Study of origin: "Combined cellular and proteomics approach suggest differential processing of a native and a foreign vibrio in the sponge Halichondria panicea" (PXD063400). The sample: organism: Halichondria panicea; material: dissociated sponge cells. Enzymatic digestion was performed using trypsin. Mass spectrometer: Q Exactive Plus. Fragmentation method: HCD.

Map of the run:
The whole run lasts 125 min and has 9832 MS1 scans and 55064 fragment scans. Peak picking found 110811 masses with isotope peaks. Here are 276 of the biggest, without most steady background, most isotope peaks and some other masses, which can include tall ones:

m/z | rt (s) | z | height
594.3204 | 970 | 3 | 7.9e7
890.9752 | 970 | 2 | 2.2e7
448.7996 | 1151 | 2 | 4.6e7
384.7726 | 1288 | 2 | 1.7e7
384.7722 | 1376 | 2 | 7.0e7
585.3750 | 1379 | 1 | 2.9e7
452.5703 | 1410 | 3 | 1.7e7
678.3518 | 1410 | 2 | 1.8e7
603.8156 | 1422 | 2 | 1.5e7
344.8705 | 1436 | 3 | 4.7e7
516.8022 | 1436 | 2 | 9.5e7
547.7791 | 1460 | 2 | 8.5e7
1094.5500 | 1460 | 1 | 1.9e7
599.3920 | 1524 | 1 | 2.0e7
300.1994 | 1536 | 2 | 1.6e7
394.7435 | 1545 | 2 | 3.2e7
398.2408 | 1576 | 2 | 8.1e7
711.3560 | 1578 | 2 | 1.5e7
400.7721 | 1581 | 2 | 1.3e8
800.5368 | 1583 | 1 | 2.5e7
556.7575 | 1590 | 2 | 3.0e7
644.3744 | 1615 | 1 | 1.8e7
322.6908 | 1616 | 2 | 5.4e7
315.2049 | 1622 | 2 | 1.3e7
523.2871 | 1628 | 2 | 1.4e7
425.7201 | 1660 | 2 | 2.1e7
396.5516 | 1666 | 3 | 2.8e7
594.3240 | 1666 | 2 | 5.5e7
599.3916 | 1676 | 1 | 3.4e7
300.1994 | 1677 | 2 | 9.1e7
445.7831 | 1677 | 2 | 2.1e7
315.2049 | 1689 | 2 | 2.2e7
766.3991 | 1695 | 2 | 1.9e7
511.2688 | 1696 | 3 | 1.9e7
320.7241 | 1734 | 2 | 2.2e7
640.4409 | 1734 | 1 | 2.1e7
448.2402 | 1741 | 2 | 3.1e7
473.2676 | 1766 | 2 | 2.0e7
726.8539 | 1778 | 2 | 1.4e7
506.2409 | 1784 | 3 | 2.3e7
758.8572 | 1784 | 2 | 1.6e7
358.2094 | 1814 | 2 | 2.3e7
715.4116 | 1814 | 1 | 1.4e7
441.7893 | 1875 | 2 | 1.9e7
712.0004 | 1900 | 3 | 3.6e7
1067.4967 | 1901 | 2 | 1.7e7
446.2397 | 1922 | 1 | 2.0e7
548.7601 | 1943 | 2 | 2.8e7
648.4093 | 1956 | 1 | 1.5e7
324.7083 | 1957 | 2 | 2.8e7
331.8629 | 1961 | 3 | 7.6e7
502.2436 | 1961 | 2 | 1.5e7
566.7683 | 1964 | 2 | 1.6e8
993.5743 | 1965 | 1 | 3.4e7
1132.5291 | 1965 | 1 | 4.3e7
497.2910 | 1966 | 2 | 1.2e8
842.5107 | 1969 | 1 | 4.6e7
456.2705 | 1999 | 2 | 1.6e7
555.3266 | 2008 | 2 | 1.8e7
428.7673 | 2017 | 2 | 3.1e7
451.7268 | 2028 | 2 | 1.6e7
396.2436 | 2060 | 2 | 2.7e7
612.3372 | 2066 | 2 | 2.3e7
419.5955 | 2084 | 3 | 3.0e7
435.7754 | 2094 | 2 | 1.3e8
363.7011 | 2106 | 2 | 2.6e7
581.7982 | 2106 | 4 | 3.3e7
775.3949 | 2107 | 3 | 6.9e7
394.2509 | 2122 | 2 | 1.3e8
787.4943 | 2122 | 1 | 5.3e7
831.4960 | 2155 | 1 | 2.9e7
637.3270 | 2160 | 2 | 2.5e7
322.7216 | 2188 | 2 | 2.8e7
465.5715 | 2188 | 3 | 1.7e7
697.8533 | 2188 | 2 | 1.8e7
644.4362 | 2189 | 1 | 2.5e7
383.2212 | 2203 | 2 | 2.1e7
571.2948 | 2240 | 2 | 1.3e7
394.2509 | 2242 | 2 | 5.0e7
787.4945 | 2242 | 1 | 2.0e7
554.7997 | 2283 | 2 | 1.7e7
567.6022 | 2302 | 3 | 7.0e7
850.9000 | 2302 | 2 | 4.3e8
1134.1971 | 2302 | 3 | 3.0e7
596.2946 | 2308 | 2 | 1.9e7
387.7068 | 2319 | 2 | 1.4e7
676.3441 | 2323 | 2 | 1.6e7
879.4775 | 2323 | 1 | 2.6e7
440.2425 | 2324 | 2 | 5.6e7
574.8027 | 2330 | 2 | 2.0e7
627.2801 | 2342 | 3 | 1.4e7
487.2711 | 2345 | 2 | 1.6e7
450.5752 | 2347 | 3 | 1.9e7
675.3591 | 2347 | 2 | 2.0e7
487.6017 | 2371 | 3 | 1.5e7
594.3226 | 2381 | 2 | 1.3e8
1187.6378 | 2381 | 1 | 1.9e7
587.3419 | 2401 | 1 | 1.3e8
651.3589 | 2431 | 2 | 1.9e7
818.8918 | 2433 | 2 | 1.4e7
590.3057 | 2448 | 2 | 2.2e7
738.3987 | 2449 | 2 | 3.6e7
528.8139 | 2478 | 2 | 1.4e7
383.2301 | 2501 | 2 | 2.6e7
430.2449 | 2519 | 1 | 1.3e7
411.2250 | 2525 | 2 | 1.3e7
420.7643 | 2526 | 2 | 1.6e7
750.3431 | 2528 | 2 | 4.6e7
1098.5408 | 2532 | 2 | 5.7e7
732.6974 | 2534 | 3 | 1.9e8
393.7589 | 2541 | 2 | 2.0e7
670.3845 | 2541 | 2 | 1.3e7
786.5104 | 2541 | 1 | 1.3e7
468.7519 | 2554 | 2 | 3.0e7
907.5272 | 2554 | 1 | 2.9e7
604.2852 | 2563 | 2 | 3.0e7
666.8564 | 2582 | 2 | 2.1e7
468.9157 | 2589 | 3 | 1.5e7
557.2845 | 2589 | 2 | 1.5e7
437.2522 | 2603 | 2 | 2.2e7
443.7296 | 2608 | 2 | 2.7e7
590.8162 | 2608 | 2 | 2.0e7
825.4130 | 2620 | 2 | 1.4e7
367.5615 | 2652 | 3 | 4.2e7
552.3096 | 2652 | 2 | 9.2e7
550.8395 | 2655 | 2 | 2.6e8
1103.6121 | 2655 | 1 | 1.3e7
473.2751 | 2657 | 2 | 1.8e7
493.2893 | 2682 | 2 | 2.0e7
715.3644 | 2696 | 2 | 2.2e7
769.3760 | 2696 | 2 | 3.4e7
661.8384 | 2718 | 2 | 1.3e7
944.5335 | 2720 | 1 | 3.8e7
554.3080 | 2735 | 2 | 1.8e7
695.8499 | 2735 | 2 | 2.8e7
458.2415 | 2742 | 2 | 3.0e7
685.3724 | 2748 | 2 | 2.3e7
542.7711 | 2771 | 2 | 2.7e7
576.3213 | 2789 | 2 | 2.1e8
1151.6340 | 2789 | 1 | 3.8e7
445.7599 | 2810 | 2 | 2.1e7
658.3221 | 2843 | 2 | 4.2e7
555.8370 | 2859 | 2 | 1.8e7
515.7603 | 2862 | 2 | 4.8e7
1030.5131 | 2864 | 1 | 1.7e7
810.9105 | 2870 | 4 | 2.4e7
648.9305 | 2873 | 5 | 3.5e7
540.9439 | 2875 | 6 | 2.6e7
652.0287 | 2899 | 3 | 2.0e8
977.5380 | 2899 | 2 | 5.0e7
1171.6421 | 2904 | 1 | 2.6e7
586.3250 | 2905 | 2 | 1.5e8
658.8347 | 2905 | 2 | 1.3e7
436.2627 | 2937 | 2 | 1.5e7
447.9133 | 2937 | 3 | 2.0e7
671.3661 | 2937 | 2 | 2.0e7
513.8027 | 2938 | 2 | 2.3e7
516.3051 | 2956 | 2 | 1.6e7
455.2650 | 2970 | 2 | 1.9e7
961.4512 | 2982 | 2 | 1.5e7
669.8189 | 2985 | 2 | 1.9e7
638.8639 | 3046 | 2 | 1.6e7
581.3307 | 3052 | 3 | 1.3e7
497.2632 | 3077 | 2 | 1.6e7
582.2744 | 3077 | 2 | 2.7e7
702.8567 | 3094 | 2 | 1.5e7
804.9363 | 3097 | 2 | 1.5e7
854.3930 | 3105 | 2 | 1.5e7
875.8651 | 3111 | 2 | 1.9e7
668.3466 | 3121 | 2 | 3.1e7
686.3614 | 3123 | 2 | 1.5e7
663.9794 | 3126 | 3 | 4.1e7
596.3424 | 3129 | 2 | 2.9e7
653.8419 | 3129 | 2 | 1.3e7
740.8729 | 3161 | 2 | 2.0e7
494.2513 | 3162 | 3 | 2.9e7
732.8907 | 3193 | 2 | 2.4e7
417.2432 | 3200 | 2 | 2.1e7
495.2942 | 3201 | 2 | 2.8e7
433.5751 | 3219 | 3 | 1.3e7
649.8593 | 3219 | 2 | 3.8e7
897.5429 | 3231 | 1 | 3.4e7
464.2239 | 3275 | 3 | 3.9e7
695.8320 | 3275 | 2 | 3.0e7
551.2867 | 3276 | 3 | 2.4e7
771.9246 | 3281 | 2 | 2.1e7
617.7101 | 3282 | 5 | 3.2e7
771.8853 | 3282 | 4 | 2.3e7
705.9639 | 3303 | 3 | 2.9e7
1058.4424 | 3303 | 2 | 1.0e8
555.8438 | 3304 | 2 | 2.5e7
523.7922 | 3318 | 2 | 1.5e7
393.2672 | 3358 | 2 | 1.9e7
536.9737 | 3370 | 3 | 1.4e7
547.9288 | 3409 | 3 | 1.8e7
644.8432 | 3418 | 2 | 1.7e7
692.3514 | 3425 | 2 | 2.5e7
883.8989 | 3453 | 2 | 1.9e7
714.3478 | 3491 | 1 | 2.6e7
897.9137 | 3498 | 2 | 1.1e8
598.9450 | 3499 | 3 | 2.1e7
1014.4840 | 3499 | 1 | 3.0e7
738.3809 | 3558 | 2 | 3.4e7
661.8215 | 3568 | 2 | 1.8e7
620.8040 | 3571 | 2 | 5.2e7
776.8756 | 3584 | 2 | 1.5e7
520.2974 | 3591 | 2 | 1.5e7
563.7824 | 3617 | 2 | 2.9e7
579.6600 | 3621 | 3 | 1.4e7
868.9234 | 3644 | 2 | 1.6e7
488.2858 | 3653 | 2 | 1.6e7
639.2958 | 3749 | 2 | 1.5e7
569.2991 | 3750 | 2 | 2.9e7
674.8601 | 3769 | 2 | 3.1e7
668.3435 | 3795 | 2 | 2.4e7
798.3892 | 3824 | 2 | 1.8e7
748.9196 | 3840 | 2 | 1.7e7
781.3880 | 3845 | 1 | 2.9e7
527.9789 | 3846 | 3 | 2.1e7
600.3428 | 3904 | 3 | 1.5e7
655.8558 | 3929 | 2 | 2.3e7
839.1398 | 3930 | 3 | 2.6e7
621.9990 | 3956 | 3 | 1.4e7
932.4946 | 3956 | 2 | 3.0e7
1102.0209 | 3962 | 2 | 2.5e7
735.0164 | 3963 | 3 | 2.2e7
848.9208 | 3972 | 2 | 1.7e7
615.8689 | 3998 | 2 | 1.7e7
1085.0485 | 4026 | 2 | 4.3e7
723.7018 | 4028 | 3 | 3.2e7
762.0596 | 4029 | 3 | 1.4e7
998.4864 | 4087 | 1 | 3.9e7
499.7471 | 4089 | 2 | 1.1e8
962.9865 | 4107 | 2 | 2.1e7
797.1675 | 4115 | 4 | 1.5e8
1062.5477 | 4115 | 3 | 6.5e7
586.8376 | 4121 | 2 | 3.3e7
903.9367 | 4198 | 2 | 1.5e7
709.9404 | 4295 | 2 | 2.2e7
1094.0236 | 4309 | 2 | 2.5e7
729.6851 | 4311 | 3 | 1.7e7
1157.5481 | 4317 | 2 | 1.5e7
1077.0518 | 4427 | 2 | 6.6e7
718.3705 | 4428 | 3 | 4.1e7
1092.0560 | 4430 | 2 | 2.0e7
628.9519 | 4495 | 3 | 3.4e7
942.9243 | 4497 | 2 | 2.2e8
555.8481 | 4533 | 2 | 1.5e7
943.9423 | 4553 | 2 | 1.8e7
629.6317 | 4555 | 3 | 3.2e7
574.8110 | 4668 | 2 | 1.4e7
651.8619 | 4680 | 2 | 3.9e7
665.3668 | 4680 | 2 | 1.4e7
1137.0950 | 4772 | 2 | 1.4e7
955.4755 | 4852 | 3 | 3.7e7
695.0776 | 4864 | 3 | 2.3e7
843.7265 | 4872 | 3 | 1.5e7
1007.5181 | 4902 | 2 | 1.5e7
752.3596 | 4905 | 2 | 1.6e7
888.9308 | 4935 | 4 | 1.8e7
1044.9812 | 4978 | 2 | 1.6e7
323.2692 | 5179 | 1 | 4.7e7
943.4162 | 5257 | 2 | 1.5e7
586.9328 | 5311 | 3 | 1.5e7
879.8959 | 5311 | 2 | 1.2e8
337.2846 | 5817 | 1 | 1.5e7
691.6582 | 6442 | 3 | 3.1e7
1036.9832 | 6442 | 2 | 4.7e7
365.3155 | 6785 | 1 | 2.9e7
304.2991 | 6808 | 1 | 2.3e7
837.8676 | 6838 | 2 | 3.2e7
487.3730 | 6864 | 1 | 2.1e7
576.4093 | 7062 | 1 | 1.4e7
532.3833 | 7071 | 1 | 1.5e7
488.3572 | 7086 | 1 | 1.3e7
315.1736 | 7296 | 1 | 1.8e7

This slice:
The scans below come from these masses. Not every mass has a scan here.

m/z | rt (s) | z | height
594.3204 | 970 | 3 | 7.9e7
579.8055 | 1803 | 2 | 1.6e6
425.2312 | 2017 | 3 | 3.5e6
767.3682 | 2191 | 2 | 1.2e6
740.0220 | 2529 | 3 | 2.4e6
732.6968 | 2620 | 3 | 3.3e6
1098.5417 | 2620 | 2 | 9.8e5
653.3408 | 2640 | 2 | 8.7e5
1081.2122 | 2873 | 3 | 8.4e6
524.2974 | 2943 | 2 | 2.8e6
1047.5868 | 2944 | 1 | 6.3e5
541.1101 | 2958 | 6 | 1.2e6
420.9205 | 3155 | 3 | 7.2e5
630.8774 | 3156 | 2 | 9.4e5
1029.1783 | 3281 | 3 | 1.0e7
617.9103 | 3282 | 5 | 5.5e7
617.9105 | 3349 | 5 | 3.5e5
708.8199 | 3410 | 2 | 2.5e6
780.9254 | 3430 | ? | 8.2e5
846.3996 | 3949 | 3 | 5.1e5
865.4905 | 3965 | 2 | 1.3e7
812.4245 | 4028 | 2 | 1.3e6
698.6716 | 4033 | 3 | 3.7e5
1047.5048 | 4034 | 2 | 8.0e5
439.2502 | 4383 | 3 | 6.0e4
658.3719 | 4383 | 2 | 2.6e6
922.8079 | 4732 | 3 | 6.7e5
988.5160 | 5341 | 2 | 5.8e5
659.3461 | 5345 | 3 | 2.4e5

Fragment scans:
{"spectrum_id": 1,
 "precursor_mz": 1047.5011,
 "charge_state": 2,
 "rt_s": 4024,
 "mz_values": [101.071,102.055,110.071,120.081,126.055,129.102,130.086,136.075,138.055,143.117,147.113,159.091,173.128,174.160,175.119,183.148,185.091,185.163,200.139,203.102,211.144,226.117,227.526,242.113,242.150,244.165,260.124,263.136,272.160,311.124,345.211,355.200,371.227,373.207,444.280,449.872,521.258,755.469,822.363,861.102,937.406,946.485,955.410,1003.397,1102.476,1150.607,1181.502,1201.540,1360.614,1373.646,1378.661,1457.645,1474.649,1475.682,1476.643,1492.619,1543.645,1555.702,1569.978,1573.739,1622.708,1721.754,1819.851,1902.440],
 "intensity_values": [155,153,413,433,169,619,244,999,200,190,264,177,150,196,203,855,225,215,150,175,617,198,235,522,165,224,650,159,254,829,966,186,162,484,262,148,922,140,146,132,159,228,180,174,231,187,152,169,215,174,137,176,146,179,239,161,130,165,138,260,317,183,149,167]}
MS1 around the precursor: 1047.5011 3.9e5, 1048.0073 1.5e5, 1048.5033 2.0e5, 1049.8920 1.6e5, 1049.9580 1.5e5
Fragment matches:
102.055: imm. E
110.071: imm. H
136.075: imm. Y
185.091: b2-H2O
203.102: b2
242.113: b3-H2O
260.124: b3
272.160: int TGI
311.124: y2
345.211: a4
355.200: b4-H2O
371.227: int TGIV
373.207: b4
521.258: y4
1360.614: y13
1457.645: y14-H2O
1474.649: b15
1475.682: y14
1555.702: b16-H2O
1573.739: b16
1622.708: y15
1721.754: y16
Call: TTGIVM(ox)DSGDGVSHTVPIYE
Assignment confidence: 90%

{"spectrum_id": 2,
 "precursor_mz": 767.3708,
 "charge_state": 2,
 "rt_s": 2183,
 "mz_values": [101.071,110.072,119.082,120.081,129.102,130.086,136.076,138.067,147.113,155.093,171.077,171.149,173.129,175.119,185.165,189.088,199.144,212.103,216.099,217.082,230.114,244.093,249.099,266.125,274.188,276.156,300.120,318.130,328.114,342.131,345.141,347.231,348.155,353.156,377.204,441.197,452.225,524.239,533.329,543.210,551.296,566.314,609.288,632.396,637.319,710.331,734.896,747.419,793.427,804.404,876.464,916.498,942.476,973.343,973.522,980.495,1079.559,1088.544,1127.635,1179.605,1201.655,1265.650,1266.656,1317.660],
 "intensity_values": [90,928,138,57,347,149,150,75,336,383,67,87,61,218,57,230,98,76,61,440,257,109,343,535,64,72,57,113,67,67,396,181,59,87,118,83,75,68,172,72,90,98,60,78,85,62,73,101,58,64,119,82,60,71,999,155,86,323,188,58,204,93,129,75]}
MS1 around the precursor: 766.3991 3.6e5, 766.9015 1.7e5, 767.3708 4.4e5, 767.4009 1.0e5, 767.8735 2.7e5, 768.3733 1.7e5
Fragment matches:
101.071: imm. Q
129.102: y1-H2O
130.086: y1-NH3
147.113: y1
189.088: a2
217.082: b2
300.120: b3-H2O
318.130: b3
328.114: int DPD
345.141: int TQD
347.231: y3
441.197: int PDDI
533.329: y5
543.210: b5-H2O
876.464: y8
973.522: y9
1088.544: y10
1317.660: y12
Call: SETQDPDDISVTVK
Assignment confidence: 99%

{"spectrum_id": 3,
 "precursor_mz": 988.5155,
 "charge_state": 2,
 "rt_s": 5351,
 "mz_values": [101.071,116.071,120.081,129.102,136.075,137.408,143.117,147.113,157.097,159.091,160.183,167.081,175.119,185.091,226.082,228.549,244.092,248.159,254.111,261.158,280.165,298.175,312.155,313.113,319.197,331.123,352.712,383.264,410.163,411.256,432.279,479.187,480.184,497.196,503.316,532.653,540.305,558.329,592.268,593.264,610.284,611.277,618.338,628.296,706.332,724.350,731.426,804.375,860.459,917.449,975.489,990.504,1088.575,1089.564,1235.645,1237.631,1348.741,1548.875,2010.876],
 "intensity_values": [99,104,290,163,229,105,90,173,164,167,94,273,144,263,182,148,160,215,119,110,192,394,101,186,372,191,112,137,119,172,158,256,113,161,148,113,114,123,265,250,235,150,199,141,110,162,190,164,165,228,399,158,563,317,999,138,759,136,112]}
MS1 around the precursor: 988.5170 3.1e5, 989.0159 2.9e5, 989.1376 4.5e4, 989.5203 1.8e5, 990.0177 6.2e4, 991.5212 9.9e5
Fragment matches:
120.081: imm. F
129.102: y1-H2O
147.113: y1
157.097: int SP-CO
167.081: int SP-H2O
185.091: int SP
226.082: b2-H2O
244.092: b2
248.159: y2
261.158: int IF
280.165: int PSI-H2O
298.175: int PSI
313.113: b3-H2O
319.197: y3
331.123: b3
410.163: b4-H2O
411.256: int PSII
432.279: y4
497.196: b5-H2O
503.316: y5
558.329: int PSIIF
610.284: b6-H2O
618.338: y6
628.296: b6
724.350: b7-NH3
731.426: y7
860.459: y8
975.489: y9
1088.575: y10
1235.645: y11
1348.741: y12
Call: Q(deam)NSPSIIFIDEIDAIATK
Assignment confidence: 85%
Also possible: QN(deam)SPSIIFIDEIDAIATK [10%]

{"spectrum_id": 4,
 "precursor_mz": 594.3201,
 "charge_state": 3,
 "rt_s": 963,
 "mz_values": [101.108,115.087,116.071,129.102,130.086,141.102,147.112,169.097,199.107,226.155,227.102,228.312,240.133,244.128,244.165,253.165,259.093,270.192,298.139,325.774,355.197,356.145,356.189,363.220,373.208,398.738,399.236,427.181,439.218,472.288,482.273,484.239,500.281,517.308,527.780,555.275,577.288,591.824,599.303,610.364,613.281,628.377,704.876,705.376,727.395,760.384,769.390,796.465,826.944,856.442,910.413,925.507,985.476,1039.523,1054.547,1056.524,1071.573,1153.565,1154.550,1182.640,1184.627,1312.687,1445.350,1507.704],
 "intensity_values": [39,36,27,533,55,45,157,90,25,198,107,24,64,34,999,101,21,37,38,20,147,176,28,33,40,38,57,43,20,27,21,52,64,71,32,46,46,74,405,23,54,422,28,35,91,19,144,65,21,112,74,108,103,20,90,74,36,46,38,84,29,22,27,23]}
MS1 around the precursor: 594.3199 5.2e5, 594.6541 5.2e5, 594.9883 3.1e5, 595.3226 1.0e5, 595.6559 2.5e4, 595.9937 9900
Fragment matches:
101.108: a1
129.102: y1-H2O
130.086: y1-NH3
147.112: y1
169.097: b3-H2O²⁺
199.107: int PE-CO
226.155: b2
227.102: int PE
244.165: y2
259.093: int EE
355.197: b3
356.145: int PEE
482.273: int ERVP
484.239: b4
577.288: b10²⁺
610.364: y5-H2O
628.377: y5
704.876: y12-H2O²⁺
705.376: y12-H2O²⁺ iso1
760.384: b13-H2O²⁺
769.390: b13²⁺
1153.565: b10
Call: KPEEVPSQ(deam)KEERVPK
Assignment confidence: 80%

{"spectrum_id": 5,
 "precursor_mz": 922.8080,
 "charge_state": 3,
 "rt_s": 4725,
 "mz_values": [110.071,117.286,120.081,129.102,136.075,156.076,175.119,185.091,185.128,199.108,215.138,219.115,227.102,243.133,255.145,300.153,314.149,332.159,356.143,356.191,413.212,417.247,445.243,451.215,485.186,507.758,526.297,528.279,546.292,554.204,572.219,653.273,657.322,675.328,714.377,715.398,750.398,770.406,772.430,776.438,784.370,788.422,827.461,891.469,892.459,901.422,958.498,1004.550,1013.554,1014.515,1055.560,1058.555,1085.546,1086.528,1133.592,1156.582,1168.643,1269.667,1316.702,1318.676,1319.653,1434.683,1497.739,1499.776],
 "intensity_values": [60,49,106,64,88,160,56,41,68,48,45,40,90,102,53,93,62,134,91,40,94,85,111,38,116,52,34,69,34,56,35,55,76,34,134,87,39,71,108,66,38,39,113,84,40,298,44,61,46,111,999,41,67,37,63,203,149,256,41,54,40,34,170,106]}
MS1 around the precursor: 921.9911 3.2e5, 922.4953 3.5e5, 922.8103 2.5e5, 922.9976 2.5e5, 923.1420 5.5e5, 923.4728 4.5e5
Fragment matches:
120.081: imm. F
136.075: imm. Y
175.119: y1
314.149: int FSP-H2O
332.159: int FSP
356.143: int PEE
485.186: int PEEE
528.279: b4
657.322: b11²⁺
958.498: b8
1055.560: b9
Call: Q(deam)RELVFSPPEEEIRELYFSQLR
Assignment confidence: 35%

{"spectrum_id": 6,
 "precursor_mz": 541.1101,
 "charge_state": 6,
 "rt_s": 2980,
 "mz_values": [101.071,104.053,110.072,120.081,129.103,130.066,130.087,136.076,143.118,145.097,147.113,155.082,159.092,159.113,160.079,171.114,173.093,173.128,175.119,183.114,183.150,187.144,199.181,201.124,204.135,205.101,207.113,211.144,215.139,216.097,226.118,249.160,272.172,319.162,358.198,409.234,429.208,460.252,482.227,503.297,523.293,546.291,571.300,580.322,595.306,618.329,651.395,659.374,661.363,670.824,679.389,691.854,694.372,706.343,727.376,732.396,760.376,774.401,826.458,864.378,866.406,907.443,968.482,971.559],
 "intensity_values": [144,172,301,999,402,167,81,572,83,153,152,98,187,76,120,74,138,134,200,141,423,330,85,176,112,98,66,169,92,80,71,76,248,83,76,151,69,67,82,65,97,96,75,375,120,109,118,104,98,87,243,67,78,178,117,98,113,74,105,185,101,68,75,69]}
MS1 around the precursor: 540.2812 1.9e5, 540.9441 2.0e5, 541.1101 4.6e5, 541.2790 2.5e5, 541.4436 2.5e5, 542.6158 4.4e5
Fragment matches:
101.071: imm. Q
110.072: imm. H
120.081: imm. F
136.076: imm. Y
143.118: int LG-CO
145.097: int AT-CO
155.082: int AT-H2O
159.092: imm. W
171.114: int LG
173.093: int AT
173.128: int SL-CO
175.119: y1
183.114: int SL-H2O
183.150: int PI-CO
201.124: int SL
211.144: int PI
226.118: int PAG
272.172: y2
409.234: y3
546.291: y4
580.322: b6
651.395: a7
659.374: y5
670.824: y12²⁺
679.389: b7
706.343: y13²⁺
774.401: y6
826.458: b8
968.482: y8
Call: RTPPAGVFYQGWSATPIAN(deam)GSLGHDIHHPR via the M+1 peak
Assignment confidence: 85%

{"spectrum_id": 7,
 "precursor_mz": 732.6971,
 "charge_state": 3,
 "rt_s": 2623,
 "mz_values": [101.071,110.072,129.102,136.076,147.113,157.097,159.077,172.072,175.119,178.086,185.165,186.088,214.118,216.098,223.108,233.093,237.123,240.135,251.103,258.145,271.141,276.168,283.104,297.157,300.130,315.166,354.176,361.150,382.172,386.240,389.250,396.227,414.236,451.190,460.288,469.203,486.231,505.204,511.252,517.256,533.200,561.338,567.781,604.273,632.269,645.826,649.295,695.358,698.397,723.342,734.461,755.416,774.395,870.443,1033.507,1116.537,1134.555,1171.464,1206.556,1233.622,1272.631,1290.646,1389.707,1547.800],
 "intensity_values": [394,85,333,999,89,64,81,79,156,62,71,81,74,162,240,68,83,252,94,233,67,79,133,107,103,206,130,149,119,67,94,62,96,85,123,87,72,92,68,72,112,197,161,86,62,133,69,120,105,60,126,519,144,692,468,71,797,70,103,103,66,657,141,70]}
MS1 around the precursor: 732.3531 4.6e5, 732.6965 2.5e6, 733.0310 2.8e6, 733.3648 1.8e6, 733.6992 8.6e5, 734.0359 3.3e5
Fragment matches:
101.071: imm. Q
110.072: imm. H
129.102: int VG-CO
136.076: imm. Y
157.097: int VG
159.077: int SA
172.072: int GN
175.119: y1
186.088: int QG
214.118: int NV
216.098: int SQ
223.108: a2
233.093: b2-H2O
240.135: int VSA-H2O
251.103: b2
258.145: int VSA
271.141: int GNV
276.168: y2
300.130: int QGN
315.166: int SAVG
361.150: b3-H2O
389.250: y3
460.288: y4
517.256: y9²⁺
533.200: b5-NH3
561.338: y5
567.781: y10²⁺
632.269: b6-NH3
645.826: y12²⁺
649.295: b6
695.358: y13²⁺
698.397: y6
755.416: y7
774.395: y15²⁺
870.443: y8
1033.507: y9
1116.537: y10-H2O
1134.555: y10
1233.622: y11
1272.631: y12-H2O
1290.646: y12
1389.707: y13
Call: YSQGNVSAVGVTYDGHTALTR
Assignment confidence: 99%

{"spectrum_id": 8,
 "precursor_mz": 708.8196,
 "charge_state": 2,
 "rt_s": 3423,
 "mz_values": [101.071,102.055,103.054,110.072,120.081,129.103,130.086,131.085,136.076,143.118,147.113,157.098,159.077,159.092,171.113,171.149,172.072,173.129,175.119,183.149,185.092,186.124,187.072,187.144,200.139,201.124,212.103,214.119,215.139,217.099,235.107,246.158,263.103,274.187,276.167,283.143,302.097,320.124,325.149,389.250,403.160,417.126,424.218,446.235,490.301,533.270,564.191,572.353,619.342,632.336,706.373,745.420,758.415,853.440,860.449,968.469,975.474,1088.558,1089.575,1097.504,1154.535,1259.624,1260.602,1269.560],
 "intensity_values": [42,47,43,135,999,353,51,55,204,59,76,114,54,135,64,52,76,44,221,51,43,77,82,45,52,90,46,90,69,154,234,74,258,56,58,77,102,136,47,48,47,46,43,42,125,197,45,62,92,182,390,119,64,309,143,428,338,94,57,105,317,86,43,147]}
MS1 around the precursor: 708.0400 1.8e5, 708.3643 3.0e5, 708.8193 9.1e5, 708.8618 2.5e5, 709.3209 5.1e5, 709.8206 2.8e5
Fragment matches:
102.055: imm. E
120.081: imm. F
175.119: y1
276.167: y2
302.097: int EGD
389.250: y3
417.126: int EGDD
490.301: y4
564.191: b5
619.342: y5
706.373: y6
853.440: y7
968.469: y8
1269.560: y11
Call: FEGDDFSETLTR
Assignment confidence: 99%

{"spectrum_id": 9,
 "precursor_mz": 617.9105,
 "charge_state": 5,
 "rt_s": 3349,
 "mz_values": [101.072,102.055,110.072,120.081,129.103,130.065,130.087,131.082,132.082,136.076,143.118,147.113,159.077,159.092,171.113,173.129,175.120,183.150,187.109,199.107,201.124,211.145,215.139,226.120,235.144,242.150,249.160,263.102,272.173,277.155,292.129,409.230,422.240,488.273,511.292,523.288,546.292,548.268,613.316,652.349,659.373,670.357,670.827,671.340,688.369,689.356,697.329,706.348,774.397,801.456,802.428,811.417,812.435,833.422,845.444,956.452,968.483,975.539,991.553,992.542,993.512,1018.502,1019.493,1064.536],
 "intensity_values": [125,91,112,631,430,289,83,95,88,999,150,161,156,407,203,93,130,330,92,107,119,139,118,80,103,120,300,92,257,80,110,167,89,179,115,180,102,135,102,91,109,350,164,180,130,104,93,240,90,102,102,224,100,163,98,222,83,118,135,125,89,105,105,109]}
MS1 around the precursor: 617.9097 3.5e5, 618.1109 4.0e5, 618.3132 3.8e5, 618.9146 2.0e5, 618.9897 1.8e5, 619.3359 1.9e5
Fragment matches:
101.072: imm. Q
110.072: imm. H
120.081: imm. F
131.082: int SA-CO
136.076: imm. Y
159.077: int SA
159.092: imm. W
171.113: a2
173.129: int SL-CO
175.120: y1
183.150: int PI-CO
199.107: b2
201.124: int SL
211.145: int PI
226.120: int PAG
272.173: y2
292.129: int YQ
409.230: y3
422.240: int PPAGV
523.288: b6
546.292: y4
613.316: y11²⁺
652.349: b7-H2O
659.373: y5
670.357: b7
670.827: y12²⁺
706.348: y13²⁺
774.397: y6
811.417: y15²⁺
833.422: b8
968.483: y8
1018.502: b10
1064.536: y9-NH3
Call: TPPAGVFYQGWSATPIAN(deam)GSLGHDIHHPR via the M+1 peak
Assignment confidence: 90%

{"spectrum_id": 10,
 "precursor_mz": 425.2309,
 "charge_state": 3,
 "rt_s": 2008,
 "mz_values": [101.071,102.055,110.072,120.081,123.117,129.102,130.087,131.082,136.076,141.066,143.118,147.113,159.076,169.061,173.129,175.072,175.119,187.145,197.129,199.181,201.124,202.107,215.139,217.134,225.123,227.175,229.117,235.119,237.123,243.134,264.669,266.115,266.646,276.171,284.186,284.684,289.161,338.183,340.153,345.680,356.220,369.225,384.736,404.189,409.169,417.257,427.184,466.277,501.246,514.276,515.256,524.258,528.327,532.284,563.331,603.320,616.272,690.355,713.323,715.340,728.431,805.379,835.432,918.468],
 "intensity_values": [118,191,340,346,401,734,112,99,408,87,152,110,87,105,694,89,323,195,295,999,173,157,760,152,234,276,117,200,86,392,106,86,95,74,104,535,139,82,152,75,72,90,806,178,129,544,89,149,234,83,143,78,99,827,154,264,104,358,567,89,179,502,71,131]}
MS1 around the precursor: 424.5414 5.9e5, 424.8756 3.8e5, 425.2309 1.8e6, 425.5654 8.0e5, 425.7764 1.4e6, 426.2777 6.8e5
Fragment matches: no ion series assigned
Call: not identified

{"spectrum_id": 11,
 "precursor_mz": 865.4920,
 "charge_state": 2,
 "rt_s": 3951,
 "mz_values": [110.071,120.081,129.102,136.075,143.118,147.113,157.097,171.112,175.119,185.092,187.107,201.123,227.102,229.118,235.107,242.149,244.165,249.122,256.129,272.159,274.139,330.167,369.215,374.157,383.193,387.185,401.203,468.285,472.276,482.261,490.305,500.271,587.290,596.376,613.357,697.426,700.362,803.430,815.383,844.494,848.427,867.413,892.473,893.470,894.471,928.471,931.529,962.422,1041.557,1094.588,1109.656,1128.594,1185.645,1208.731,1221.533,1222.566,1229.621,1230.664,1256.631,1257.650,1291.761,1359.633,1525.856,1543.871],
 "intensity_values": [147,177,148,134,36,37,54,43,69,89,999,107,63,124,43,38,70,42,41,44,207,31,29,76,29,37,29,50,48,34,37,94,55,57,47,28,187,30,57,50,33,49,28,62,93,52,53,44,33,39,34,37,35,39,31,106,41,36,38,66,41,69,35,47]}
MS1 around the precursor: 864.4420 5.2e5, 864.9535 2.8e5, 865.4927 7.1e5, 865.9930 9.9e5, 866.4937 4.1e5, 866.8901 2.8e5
Fragment matches:
120.081: imm. F
187.107: y2
201.123: a2
229.118: b2
272.159: int TGI
330.167: b3
387.185: b4
401.203: int ETGI
472.276: a5
482.261: b5-H2O
500.271: b5
613.357: b6
892.473: y9
1525.856: b15-H2O
1543.871: b15
Call: VETGIIKPGMVVTFAPA
Assignment confidence: 65%

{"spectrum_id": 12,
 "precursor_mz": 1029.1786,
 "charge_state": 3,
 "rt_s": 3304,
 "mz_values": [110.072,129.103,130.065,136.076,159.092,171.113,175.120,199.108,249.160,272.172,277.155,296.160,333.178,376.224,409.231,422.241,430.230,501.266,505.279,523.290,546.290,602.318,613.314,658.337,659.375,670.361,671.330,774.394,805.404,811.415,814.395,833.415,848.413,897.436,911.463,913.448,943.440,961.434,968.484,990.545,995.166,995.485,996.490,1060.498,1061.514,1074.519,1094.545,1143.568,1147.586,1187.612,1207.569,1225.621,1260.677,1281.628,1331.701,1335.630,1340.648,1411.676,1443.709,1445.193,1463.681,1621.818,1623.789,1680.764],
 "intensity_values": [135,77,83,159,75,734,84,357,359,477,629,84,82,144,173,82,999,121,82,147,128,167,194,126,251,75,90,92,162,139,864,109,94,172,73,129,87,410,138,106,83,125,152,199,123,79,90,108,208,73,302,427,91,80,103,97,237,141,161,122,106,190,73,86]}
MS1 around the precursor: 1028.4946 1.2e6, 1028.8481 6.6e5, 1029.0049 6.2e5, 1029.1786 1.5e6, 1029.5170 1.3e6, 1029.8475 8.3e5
Fragment matches:
110.072: imm. H
136.076: imm. Y
159.092: imm. W
171.113: a2
175.120: y1
199.108: b2
272.172: y2
296.160: b3
409.231: y3
422.241: int PPAGV
505.279: b6-H2O
523.290: b6
546.290: y4
613.314: y11²⁺
659.375: y5
670.361: b7
774.394: y6
811.415: y15²⁺
833.415: b8
911.463: y7
968.484: y8
995.166: y28³⁺
1225.621: y11
1281.628: y23²⁺
1340.648: y12
1411.676: y13
1443.709: y27²⁺
1621.818: y15
Call: TPPAGVFYQGWSATPIAN(deam)GSLGHDIHHPR via the M+1 peak
Assignment confidence: 90%

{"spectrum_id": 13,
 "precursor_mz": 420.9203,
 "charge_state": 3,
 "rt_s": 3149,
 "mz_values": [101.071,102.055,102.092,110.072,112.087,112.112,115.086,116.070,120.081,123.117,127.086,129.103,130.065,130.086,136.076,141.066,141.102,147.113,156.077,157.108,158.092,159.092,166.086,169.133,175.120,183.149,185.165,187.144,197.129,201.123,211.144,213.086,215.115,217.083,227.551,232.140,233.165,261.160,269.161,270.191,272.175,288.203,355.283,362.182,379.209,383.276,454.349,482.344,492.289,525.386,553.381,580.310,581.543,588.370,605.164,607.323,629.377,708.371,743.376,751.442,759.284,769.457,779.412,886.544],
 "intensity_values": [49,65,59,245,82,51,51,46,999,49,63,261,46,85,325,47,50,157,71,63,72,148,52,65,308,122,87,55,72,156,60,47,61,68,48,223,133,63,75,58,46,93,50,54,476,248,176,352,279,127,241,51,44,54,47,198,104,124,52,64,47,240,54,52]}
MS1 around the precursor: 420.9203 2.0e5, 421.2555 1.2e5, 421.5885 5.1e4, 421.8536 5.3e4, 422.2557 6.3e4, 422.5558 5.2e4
Fragment matches:
112.087: imm. R-NH3
120.081: imm. F
127.086: b2-NH3²⁺
157.108: y1-H2O
158.092: y1-NH3
175.120: y1
215.115: y2-NH3
217.083: int TN(deam)
232.140: y2
233.165: b4-NH3²⁺
261.160: int LF
270.191: b2
355.283: a3
362.182: y3-NH3
379.209: y3
383.276: b3
454.349: a4
482.344: b4
492.289: y4
525.386: a5
553.381: b5
607.323: y5
708.371: y6
751.442: b7-H2O
769.457: b7
779.412: y7
Call: RILVATN(deam)LFGR
Assignment confidence: 99%

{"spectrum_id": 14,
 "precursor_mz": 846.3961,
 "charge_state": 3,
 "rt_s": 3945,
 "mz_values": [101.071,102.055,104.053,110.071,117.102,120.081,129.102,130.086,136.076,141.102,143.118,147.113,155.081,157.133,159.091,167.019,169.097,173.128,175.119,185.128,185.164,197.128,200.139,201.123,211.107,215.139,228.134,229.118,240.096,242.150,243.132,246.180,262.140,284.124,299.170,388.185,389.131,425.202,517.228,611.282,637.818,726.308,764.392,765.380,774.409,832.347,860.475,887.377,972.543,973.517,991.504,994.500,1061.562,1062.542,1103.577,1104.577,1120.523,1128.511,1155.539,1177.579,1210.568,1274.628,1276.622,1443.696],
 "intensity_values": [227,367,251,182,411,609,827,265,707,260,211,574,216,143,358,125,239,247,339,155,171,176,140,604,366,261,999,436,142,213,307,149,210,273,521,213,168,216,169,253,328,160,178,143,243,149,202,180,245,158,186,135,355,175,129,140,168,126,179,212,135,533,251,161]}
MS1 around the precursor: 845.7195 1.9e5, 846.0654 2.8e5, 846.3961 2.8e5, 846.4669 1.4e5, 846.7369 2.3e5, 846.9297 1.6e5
Fragment matches:
101.071: imm. Q
102.055: imm. E
129.102: y1-H2O
130.086: y1-NH3
136.076: imm. Y
147.113: y1
159.091: imm. W
200.139: a2
211.107: b2-NH3
228.134: b2
262.140: y2
299.170: b3
425.202: y3
611.282: y4
726.308: y5
1210.568: y9
Call: VQALEEANN(deam)DLEN(deam)KIQDWYDK
Assignment confidence: 25%
Also possible: VQALEEAN(deam)NDLEN(deam)KIQDWYDK [25%]; VQALEEANN(deam)DLENKIQ(deam)DWYDK [15%]; VQALEEAN(deam)NDLENKIQ(deam)DWYDK [15%]

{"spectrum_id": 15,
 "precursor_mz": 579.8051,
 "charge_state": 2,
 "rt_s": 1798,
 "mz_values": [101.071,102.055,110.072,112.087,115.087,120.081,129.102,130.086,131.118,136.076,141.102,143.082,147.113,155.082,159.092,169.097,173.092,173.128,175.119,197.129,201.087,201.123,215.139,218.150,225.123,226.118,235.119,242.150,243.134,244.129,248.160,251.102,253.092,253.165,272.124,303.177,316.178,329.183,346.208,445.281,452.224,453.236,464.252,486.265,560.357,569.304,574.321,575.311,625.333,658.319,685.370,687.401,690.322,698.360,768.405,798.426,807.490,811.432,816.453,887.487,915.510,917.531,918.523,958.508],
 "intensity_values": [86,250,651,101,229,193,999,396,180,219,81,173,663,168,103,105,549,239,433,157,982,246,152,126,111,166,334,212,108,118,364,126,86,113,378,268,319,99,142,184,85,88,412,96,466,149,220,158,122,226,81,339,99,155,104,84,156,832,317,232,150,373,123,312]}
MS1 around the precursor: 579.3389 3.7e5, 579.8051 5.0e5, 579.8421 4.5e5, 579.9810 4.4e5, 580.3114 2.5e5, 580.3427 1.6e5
Fragment matches:
101.071: imm. Q
102.055: imm. E
129.102: y1-H2O
130.086: y1-NH3
147.113: y1
173.092: a2
201.087: b2
201.123: y2-NH3
218.150: y2
244.129: a3
272.124: b3
329.183: y3-NH3
346.208: y3
574.321: y5
687.401: y6
798.426: y7-H2O
816.453: y7
887.487: y8
Call: AQ(deam)AAEIVEQAK
Assignment confidence: 98%

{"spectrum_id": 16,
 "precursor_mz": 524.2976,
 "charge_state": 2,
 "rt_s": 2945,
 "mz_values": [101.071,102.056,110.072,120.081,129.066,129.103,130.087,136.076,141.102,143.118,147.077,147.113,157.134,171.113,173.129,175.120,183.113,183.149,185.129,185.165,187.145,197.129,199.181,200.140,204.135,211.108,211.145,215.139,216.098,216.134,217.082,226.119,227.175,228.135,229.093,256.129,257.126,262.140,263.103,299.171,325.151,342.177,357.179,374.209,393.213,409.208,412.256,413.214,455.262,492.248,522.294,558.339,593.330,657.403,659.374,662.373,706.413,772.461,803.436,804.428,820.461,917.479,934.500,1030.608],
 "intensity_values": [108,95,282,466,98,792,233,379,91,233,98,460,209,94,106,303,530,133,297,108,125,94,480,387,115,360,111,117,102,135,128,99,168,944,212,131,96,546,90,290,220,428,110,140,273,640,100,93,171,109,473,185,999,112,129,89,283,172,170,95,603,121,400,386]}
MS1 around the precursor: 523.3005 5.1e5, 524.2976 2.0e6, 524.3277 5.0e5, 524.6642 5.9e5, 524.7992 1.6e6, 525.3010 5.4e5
Fragment matches:
120.081: imm. F
129.103: y1-H2O
130.087: y1-NH3
147.113: y1
157.134: int AI-CO
185.129: int AI
199.181: int IL-CO
200.140: a2
211.108: b2-NH3
227.175: int IL
228.135: b2
229.093: int NN
262.140: y2
263.103: int FD
299.171: int NAI
325.151: b3-NH3
342.177: b3
409.208: y3
412.256: int NAIL
413.214: b4
522.294: y4
706.413: y6
803.436: y7-NH3
820.461: y7
917.479: y8-NH3
934.500: y8
Call: LNNAILFDK
Assignment confidence: 99%

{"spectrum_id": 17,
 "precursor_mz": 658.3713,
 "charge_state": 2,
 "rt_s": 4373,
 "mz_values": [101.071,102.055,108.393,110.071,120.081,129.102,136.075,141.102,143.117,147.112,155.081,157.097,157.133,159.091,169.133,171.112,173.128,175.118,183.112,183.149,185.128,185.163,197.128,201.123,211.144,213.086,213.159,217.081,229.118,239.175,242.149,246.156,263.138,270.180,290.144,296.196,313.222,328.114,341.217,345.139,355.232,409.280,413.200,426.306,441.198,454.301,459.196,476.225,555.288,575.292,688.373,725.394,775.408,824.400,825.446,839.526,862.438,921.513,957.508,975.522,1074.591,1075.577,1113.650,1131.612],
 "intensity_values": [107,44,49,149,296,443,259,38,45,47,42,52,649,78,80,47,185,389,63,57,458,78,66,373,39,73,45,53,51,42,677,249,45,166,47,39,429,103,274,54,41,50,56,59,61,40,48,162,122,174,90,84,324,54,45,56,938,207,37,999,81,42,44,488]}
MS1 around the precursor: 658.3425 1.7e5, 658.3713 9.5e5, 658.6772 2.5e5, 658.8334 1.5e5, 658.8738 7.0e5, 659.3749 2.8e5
Fragment matches:
129.102: int GV-CO
143.117: int IG-CO
157.097: int GV
157.133: a2
159.091: imm. W
171.112: int IG
173.128: int LS-CO
175.118: y1
183.112: int LS-H2O
185.128: b2
185.163: int VL-CO
201.123: int LS
213.159: int VL
242.149: b3
270.180: int IGV
290.144: y2
313.222: a4
341.217: b4
426.306: a5
454.301: b5
459.196: y3-NH3
476.225: y3
575.292: y4
688.373: y5
775.408: y6
862.438: y7
957.508: y8-H2O
975.522: y8
1074.591: y9
1131.612: y10
Call: AIGVLSSLVWDR
Assignment confidence: 99%

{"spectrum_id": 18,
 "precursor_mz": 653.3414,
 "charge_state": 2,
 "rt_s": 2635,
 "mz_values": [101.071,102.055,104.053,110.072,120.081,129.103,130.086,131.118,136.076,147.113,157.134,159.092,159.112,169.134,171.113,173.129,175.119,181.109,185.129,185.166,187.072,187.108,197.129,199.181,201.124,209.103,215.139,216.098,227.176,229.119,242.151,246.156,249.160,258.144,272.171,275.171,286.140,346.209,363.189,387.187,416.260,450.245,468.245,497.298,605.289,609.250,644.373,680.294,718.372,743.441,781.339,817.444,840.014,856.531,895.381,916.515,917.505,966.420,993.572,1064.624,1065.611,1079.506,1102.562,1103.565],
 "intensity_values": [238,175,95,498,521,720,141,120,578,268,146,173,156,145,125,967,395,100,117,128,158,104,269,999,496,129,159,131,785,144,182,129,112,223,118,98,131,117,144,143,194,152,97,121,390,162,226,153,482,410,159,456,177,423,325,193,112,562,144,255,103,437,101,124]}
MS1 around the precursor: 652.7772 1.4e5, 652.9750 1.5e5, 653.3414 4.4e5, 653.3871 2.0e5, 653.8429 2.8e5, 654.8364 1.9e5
Fragment matches:
104.053: imm. M
129.103: y1-H2O
130.086: y1-NH3
147.113: y1
199.181: a2
227.176: b2
363.189: y3
609.250: y5
680.294: y6
781.339: y7
895.381: y8
966.420: y9
1079.506: y10
Call: ILIANTAMDTDK
Assignment confidence: 99%

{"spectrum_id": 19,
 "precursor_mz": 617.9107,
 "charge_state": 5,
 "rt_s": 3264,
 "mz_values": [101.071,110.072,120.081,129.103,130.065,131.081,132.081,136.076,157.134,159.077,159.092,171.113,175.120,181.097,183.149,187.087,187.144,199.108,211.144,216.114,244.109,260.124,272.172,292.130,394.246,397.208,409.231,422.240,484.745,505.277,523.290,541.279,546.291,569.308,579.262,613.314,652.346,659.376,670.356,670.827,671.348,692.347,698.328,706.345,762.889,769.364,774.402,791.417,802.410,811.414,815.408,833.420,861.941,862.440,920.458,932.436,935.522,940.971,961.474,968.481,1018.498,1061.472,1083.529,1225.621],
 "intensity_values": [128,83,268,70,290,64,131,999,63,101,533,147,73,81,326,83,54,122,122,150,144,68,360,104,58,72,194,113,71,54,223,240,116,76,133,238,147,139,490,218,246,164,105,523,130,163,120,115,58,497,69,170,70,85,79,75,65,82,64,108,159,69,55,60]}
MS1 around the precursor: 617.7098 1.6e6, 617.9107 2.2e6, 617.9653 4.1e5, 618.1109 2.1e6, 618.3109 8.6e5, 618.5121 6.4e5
Fragment matches:
101.071: imm. Q
110.072: imm. H
120.081: imm. F
131.081: int SA-CO
136.076: imm. Y
159.077: int SA
159.092: imm. W
171.113: a2
175.120: y1
181.097: b2-H2O
183.149: int PI-CO
199.108: b2
211.144: int PI
216.114: int GW-CO
244.109: int GW
260.124: int SAT
272.172: y2
292.130: int YQ
397.208: int PIAN(deam)
409.231: y3
422.240: int PPAGV
484.745: y8²⁺
505.277: b6-H2O
523.290: b6
546.291: y4
569.308: int PPAGVF
613.314: y11²⁺
652.346: b7-H2O
659.376: y5
670.356: b7
670.827: y12²⁺
706.345: y13²⁺
762.889: y14²⁺
774.402: y6
802.410: y15-H2O²⁺
811.414: y15²⁺
815.408: b8-H2O
833.420: b8
861.941: y16²⁺
862.440: y16²⁺ iso1
940.971: y18²⁺
961.474: b9
968.481: y8
1018.498: b10
1225.621: y11
Call: TPPAGVFYQGWSATPIAN(deam)GSLGHDIHHPR via the M+1 peak
Assignment confidence: 90%

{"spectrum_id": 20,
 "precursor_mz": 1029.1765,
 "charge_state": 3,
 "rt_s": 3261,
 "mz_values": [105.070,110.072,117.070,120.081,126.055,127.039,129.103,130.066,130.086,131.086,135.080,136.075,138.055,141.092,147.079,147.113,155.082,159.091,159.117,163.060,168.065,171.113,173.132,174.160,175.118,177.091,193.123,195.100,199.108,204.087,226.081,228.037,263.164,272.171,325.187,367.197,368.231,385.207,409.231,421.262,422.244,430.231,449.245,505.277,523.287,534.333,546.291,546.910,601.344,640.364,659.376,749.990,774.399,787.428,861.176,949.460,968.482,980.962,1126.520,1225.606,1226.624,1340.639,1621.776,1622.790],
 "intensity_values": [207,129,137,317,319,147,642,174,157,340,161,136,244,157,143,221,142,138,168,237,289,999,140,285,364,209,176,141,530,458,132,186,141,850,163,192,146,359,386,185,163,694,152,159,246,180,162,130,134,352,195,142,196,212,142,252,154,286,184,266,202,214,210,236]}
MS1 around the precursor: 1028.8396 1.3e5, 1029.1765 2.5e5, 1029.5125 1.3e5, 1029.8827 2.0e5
Fragment matches:
110.072: imm. H
120.081: imm. F
136.075: imm. Y
159.091: imm. W
171.113: a2
175.118: y1
199.108: b2
272.171: y2
325.187: int PAGV
367.197: b4
409.231: y3
505.277: b6-H2O
523.287: b6
546.291: y4
659.376: y5
774.399: y6
968.482: y8
1225.606: y11
1340.639: y12
Call: TPPAGVFYQGWSATPIAN(deam)GSLGHDIHHPR via the M+1 peak
Assignment confidence: 85%

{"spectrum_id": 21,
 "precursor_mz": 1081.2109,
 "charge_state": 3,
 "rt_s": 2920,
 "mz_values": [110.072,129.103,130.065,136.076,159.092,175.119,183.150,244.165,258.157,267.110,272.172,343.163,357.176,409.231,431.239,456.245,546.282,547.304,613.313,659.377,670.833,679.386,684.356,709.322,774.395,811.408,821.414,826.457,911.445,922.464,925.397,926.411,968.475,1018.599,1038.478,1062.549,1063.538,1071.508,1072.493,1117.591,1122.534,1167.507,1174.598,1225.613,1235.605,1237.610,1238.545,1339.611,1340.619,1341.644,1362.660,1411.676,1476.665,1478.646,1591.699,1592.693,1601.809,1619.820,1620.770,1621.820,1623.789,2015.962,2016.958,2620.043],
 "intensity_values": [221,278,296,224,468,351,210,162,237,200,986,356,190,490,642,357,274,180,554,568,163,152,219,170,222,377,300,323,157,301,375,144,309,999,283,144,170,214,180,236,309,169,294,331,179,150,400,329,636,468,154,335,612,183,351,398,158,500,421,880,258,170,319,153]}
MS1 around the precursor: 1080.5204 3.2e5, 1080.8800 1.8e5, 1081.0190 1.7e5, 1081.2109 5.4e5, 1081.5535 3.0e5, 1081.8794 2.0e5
Fragment matches:
110.072: imm. H
136.076: imm. Y
159.092: imm. W
175.119: y1
258.157: b2
272.172: y2
357.176: int SATP
409.231: y3
546.282: y4
613.313: y11²⁺
659.377: y5
670.833: y12²⁺
679.386: b7
774.395: y6
811.408: y15²⁺
826.457: b8
911.445: y7
968.475: y8
1063.538: y9-H2O
1071.508: b21-H2O²⁺
1117.591: b10
1174.598: b11
1225.613: y11
1340.619: y12
1411.676: y13
1601.809: b15-H2O
1619.820: b15
1621.820: y15
2015.962: b19
2016.958: b19 iso1
Call: RTPPAGVFYQGWSATPIAN(deam)GSLGHDIHHPR via the M+1 peak
Assignment confidence: 85%

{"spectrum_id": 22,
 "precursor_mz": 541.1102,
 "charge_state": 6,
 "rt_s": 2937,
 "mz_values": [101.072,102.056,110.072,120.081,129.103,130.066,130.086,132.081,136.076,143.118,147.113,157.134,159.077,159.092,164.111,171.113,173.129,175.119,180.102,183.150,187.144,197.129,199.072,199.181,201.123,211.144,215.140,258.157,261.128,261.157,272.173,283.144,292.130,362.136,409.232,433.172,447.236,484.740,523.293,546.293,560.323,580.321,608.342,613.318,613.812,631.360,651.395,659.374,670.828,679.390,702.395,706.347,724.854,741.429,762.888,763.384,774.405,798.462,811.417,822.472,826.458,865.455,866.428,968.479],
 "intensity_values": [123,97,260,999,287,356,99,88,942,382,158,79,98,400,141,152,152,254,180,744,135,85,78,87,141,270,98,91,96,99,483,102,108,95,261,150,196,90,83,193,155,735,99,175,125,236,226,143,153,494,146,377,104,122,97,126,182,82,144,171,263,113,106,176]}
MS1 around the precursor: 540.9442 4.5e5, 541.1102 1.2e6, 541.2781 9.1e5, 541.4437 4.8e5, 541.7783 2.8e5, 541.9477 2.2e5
Fragment matches:
101.072: imm. Q
110.072: imm. H
120.081: imm. F
136.076: imm. Y
143.118: int LG-CO
159.077: int SA
159.092: imm. W
171.113: int LG
173.129: int SL-CO
175.119: y1
183.150: int PI-CO
201.123: int SL
211.144: int PI
258.157: b2
272.173: y2
292.130: int YQ
409.232: y3
484.740: y8²⁺
546.293: y4
580.321: b6
613.318: y11²⁺
651.395: a7
659.374: y5
670.828: y12²⁺
679.390: b7
706.347: y13²⁺
762.888: y14²⁺
763.384: y14²⁺ iso1
774.405: y6
798.462: a8
811.417: y15²⁺
826.458: b8
968.479: y8
Call: RTPPAGVFYQGWSATPIAN(deam)GSLGHDIHHPR via the M+1 peak
Assignment confidence: 85%
Also possible: RTPPAGVFYQ(deam)GWSATPIAN(deam)GSLGHDIHHPR [5%]

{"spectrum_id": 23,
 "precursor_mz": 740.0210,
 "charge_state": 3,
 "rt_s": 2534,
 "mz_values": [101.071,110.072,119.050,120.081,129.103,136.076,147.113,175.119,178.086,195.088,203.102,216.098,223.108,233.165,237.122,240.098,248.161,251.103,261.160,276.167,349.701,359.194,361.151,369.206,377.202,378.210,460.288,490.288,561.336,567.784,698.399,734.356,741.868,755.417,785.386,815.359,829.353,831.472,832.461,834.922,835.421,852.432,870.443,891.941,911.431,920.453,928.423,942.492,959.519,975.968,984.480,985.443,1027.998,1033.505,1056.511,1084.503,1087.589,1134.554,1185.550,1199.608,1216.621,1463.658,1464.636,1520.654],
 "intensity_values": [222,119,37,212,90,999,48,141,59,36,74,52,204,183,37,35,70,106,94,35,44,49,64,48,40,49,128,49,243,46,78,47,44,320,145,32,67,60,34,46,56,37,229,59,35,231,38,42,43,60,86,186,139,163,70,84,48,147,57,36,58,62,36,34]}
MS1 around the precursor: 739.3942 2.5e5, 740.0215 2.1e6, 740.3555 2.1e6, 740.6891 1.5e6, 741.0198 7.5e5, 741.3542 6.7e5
Fragment matches: no ion series assigned
Call: no peptide assigned

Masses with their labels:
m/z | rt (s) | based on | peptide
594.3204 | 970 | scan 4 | KPEEVPSQ(deam)KEERVPK (uncertain)
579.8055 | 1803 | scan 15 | AQ(deam)AAEIVEQAK
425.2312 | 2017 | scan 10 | unknown
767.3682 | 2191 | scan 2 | SETQDPDDISVTVK
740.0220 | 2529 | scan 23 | unknown
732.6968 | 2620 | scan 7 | YSQGNVSAVGVTYDGHTALTR
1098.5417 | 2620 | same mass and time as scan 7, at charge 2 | YSQGNVSAVGVTYDGHTALTR
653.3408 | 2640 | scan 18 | ILIANTAMDTDK
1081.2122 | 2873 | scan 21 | RTPPAGVFYQGWSATPIAN(deam)GSLGHDIHHPR via the M+1 peak
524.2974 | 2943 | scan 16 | LNNAILFDK
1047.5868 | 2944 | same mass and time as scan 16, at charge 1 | LNNAILFDK
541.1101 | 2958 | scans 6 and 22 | RTPPAGVFYQGWSATPIAN(deam)GSLGHDIHHPR via the M+1 peak
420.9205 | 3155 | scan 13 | RILVATN(deam)LFGR
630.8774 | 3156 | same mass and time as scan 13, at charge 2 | RILVATN(deam)LFGR
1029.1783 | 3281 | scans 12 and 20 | TPPAGVFYQGWSATPIAN(deam)GSLGHDIHHPR via the M+1 peak
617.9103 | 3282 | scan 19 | TPPAGVFYQGWSATPIAN(deam)GSLGHDIHHPR via the M+1 peak
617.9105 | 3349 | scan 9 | TPPAGVFYQGWSATPIAN(deam)GSLGHDIHHPR via the M+1 peak
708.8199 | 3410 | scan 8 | FEGDDFSETLTR
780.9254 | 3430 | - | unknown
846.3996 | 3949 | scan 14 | VQALEEANN(deam)DLEN(deam)KIQDWYDK (site uncertain)
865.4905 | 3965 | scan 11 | VETGIIKPGMVVTFAPA (uncertain)
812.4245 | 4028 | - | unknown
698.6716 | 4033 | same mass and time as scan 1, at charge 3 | TTGIVM(ox)DSGDGVSHTVPIYE
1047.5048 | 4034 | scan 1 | TTGIVM(ox)DSGDGVSHTVPIYE
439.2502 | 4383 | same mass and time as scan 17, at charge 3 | AIGVLSSLVWDR
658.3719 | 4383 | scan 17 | AIGVLSSLVWDR
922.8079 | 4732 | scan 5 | Q(deam)RELVFSPPEEEIRELYFSQLR (only a guess)
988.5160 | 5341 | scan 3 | Q(deam)NSPSIIFIDEIDAIATK (site uncertain)
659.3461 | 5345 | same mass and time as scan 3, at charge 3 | Q(deam)NSPSIIFIDEIDAIATK (site uncertain)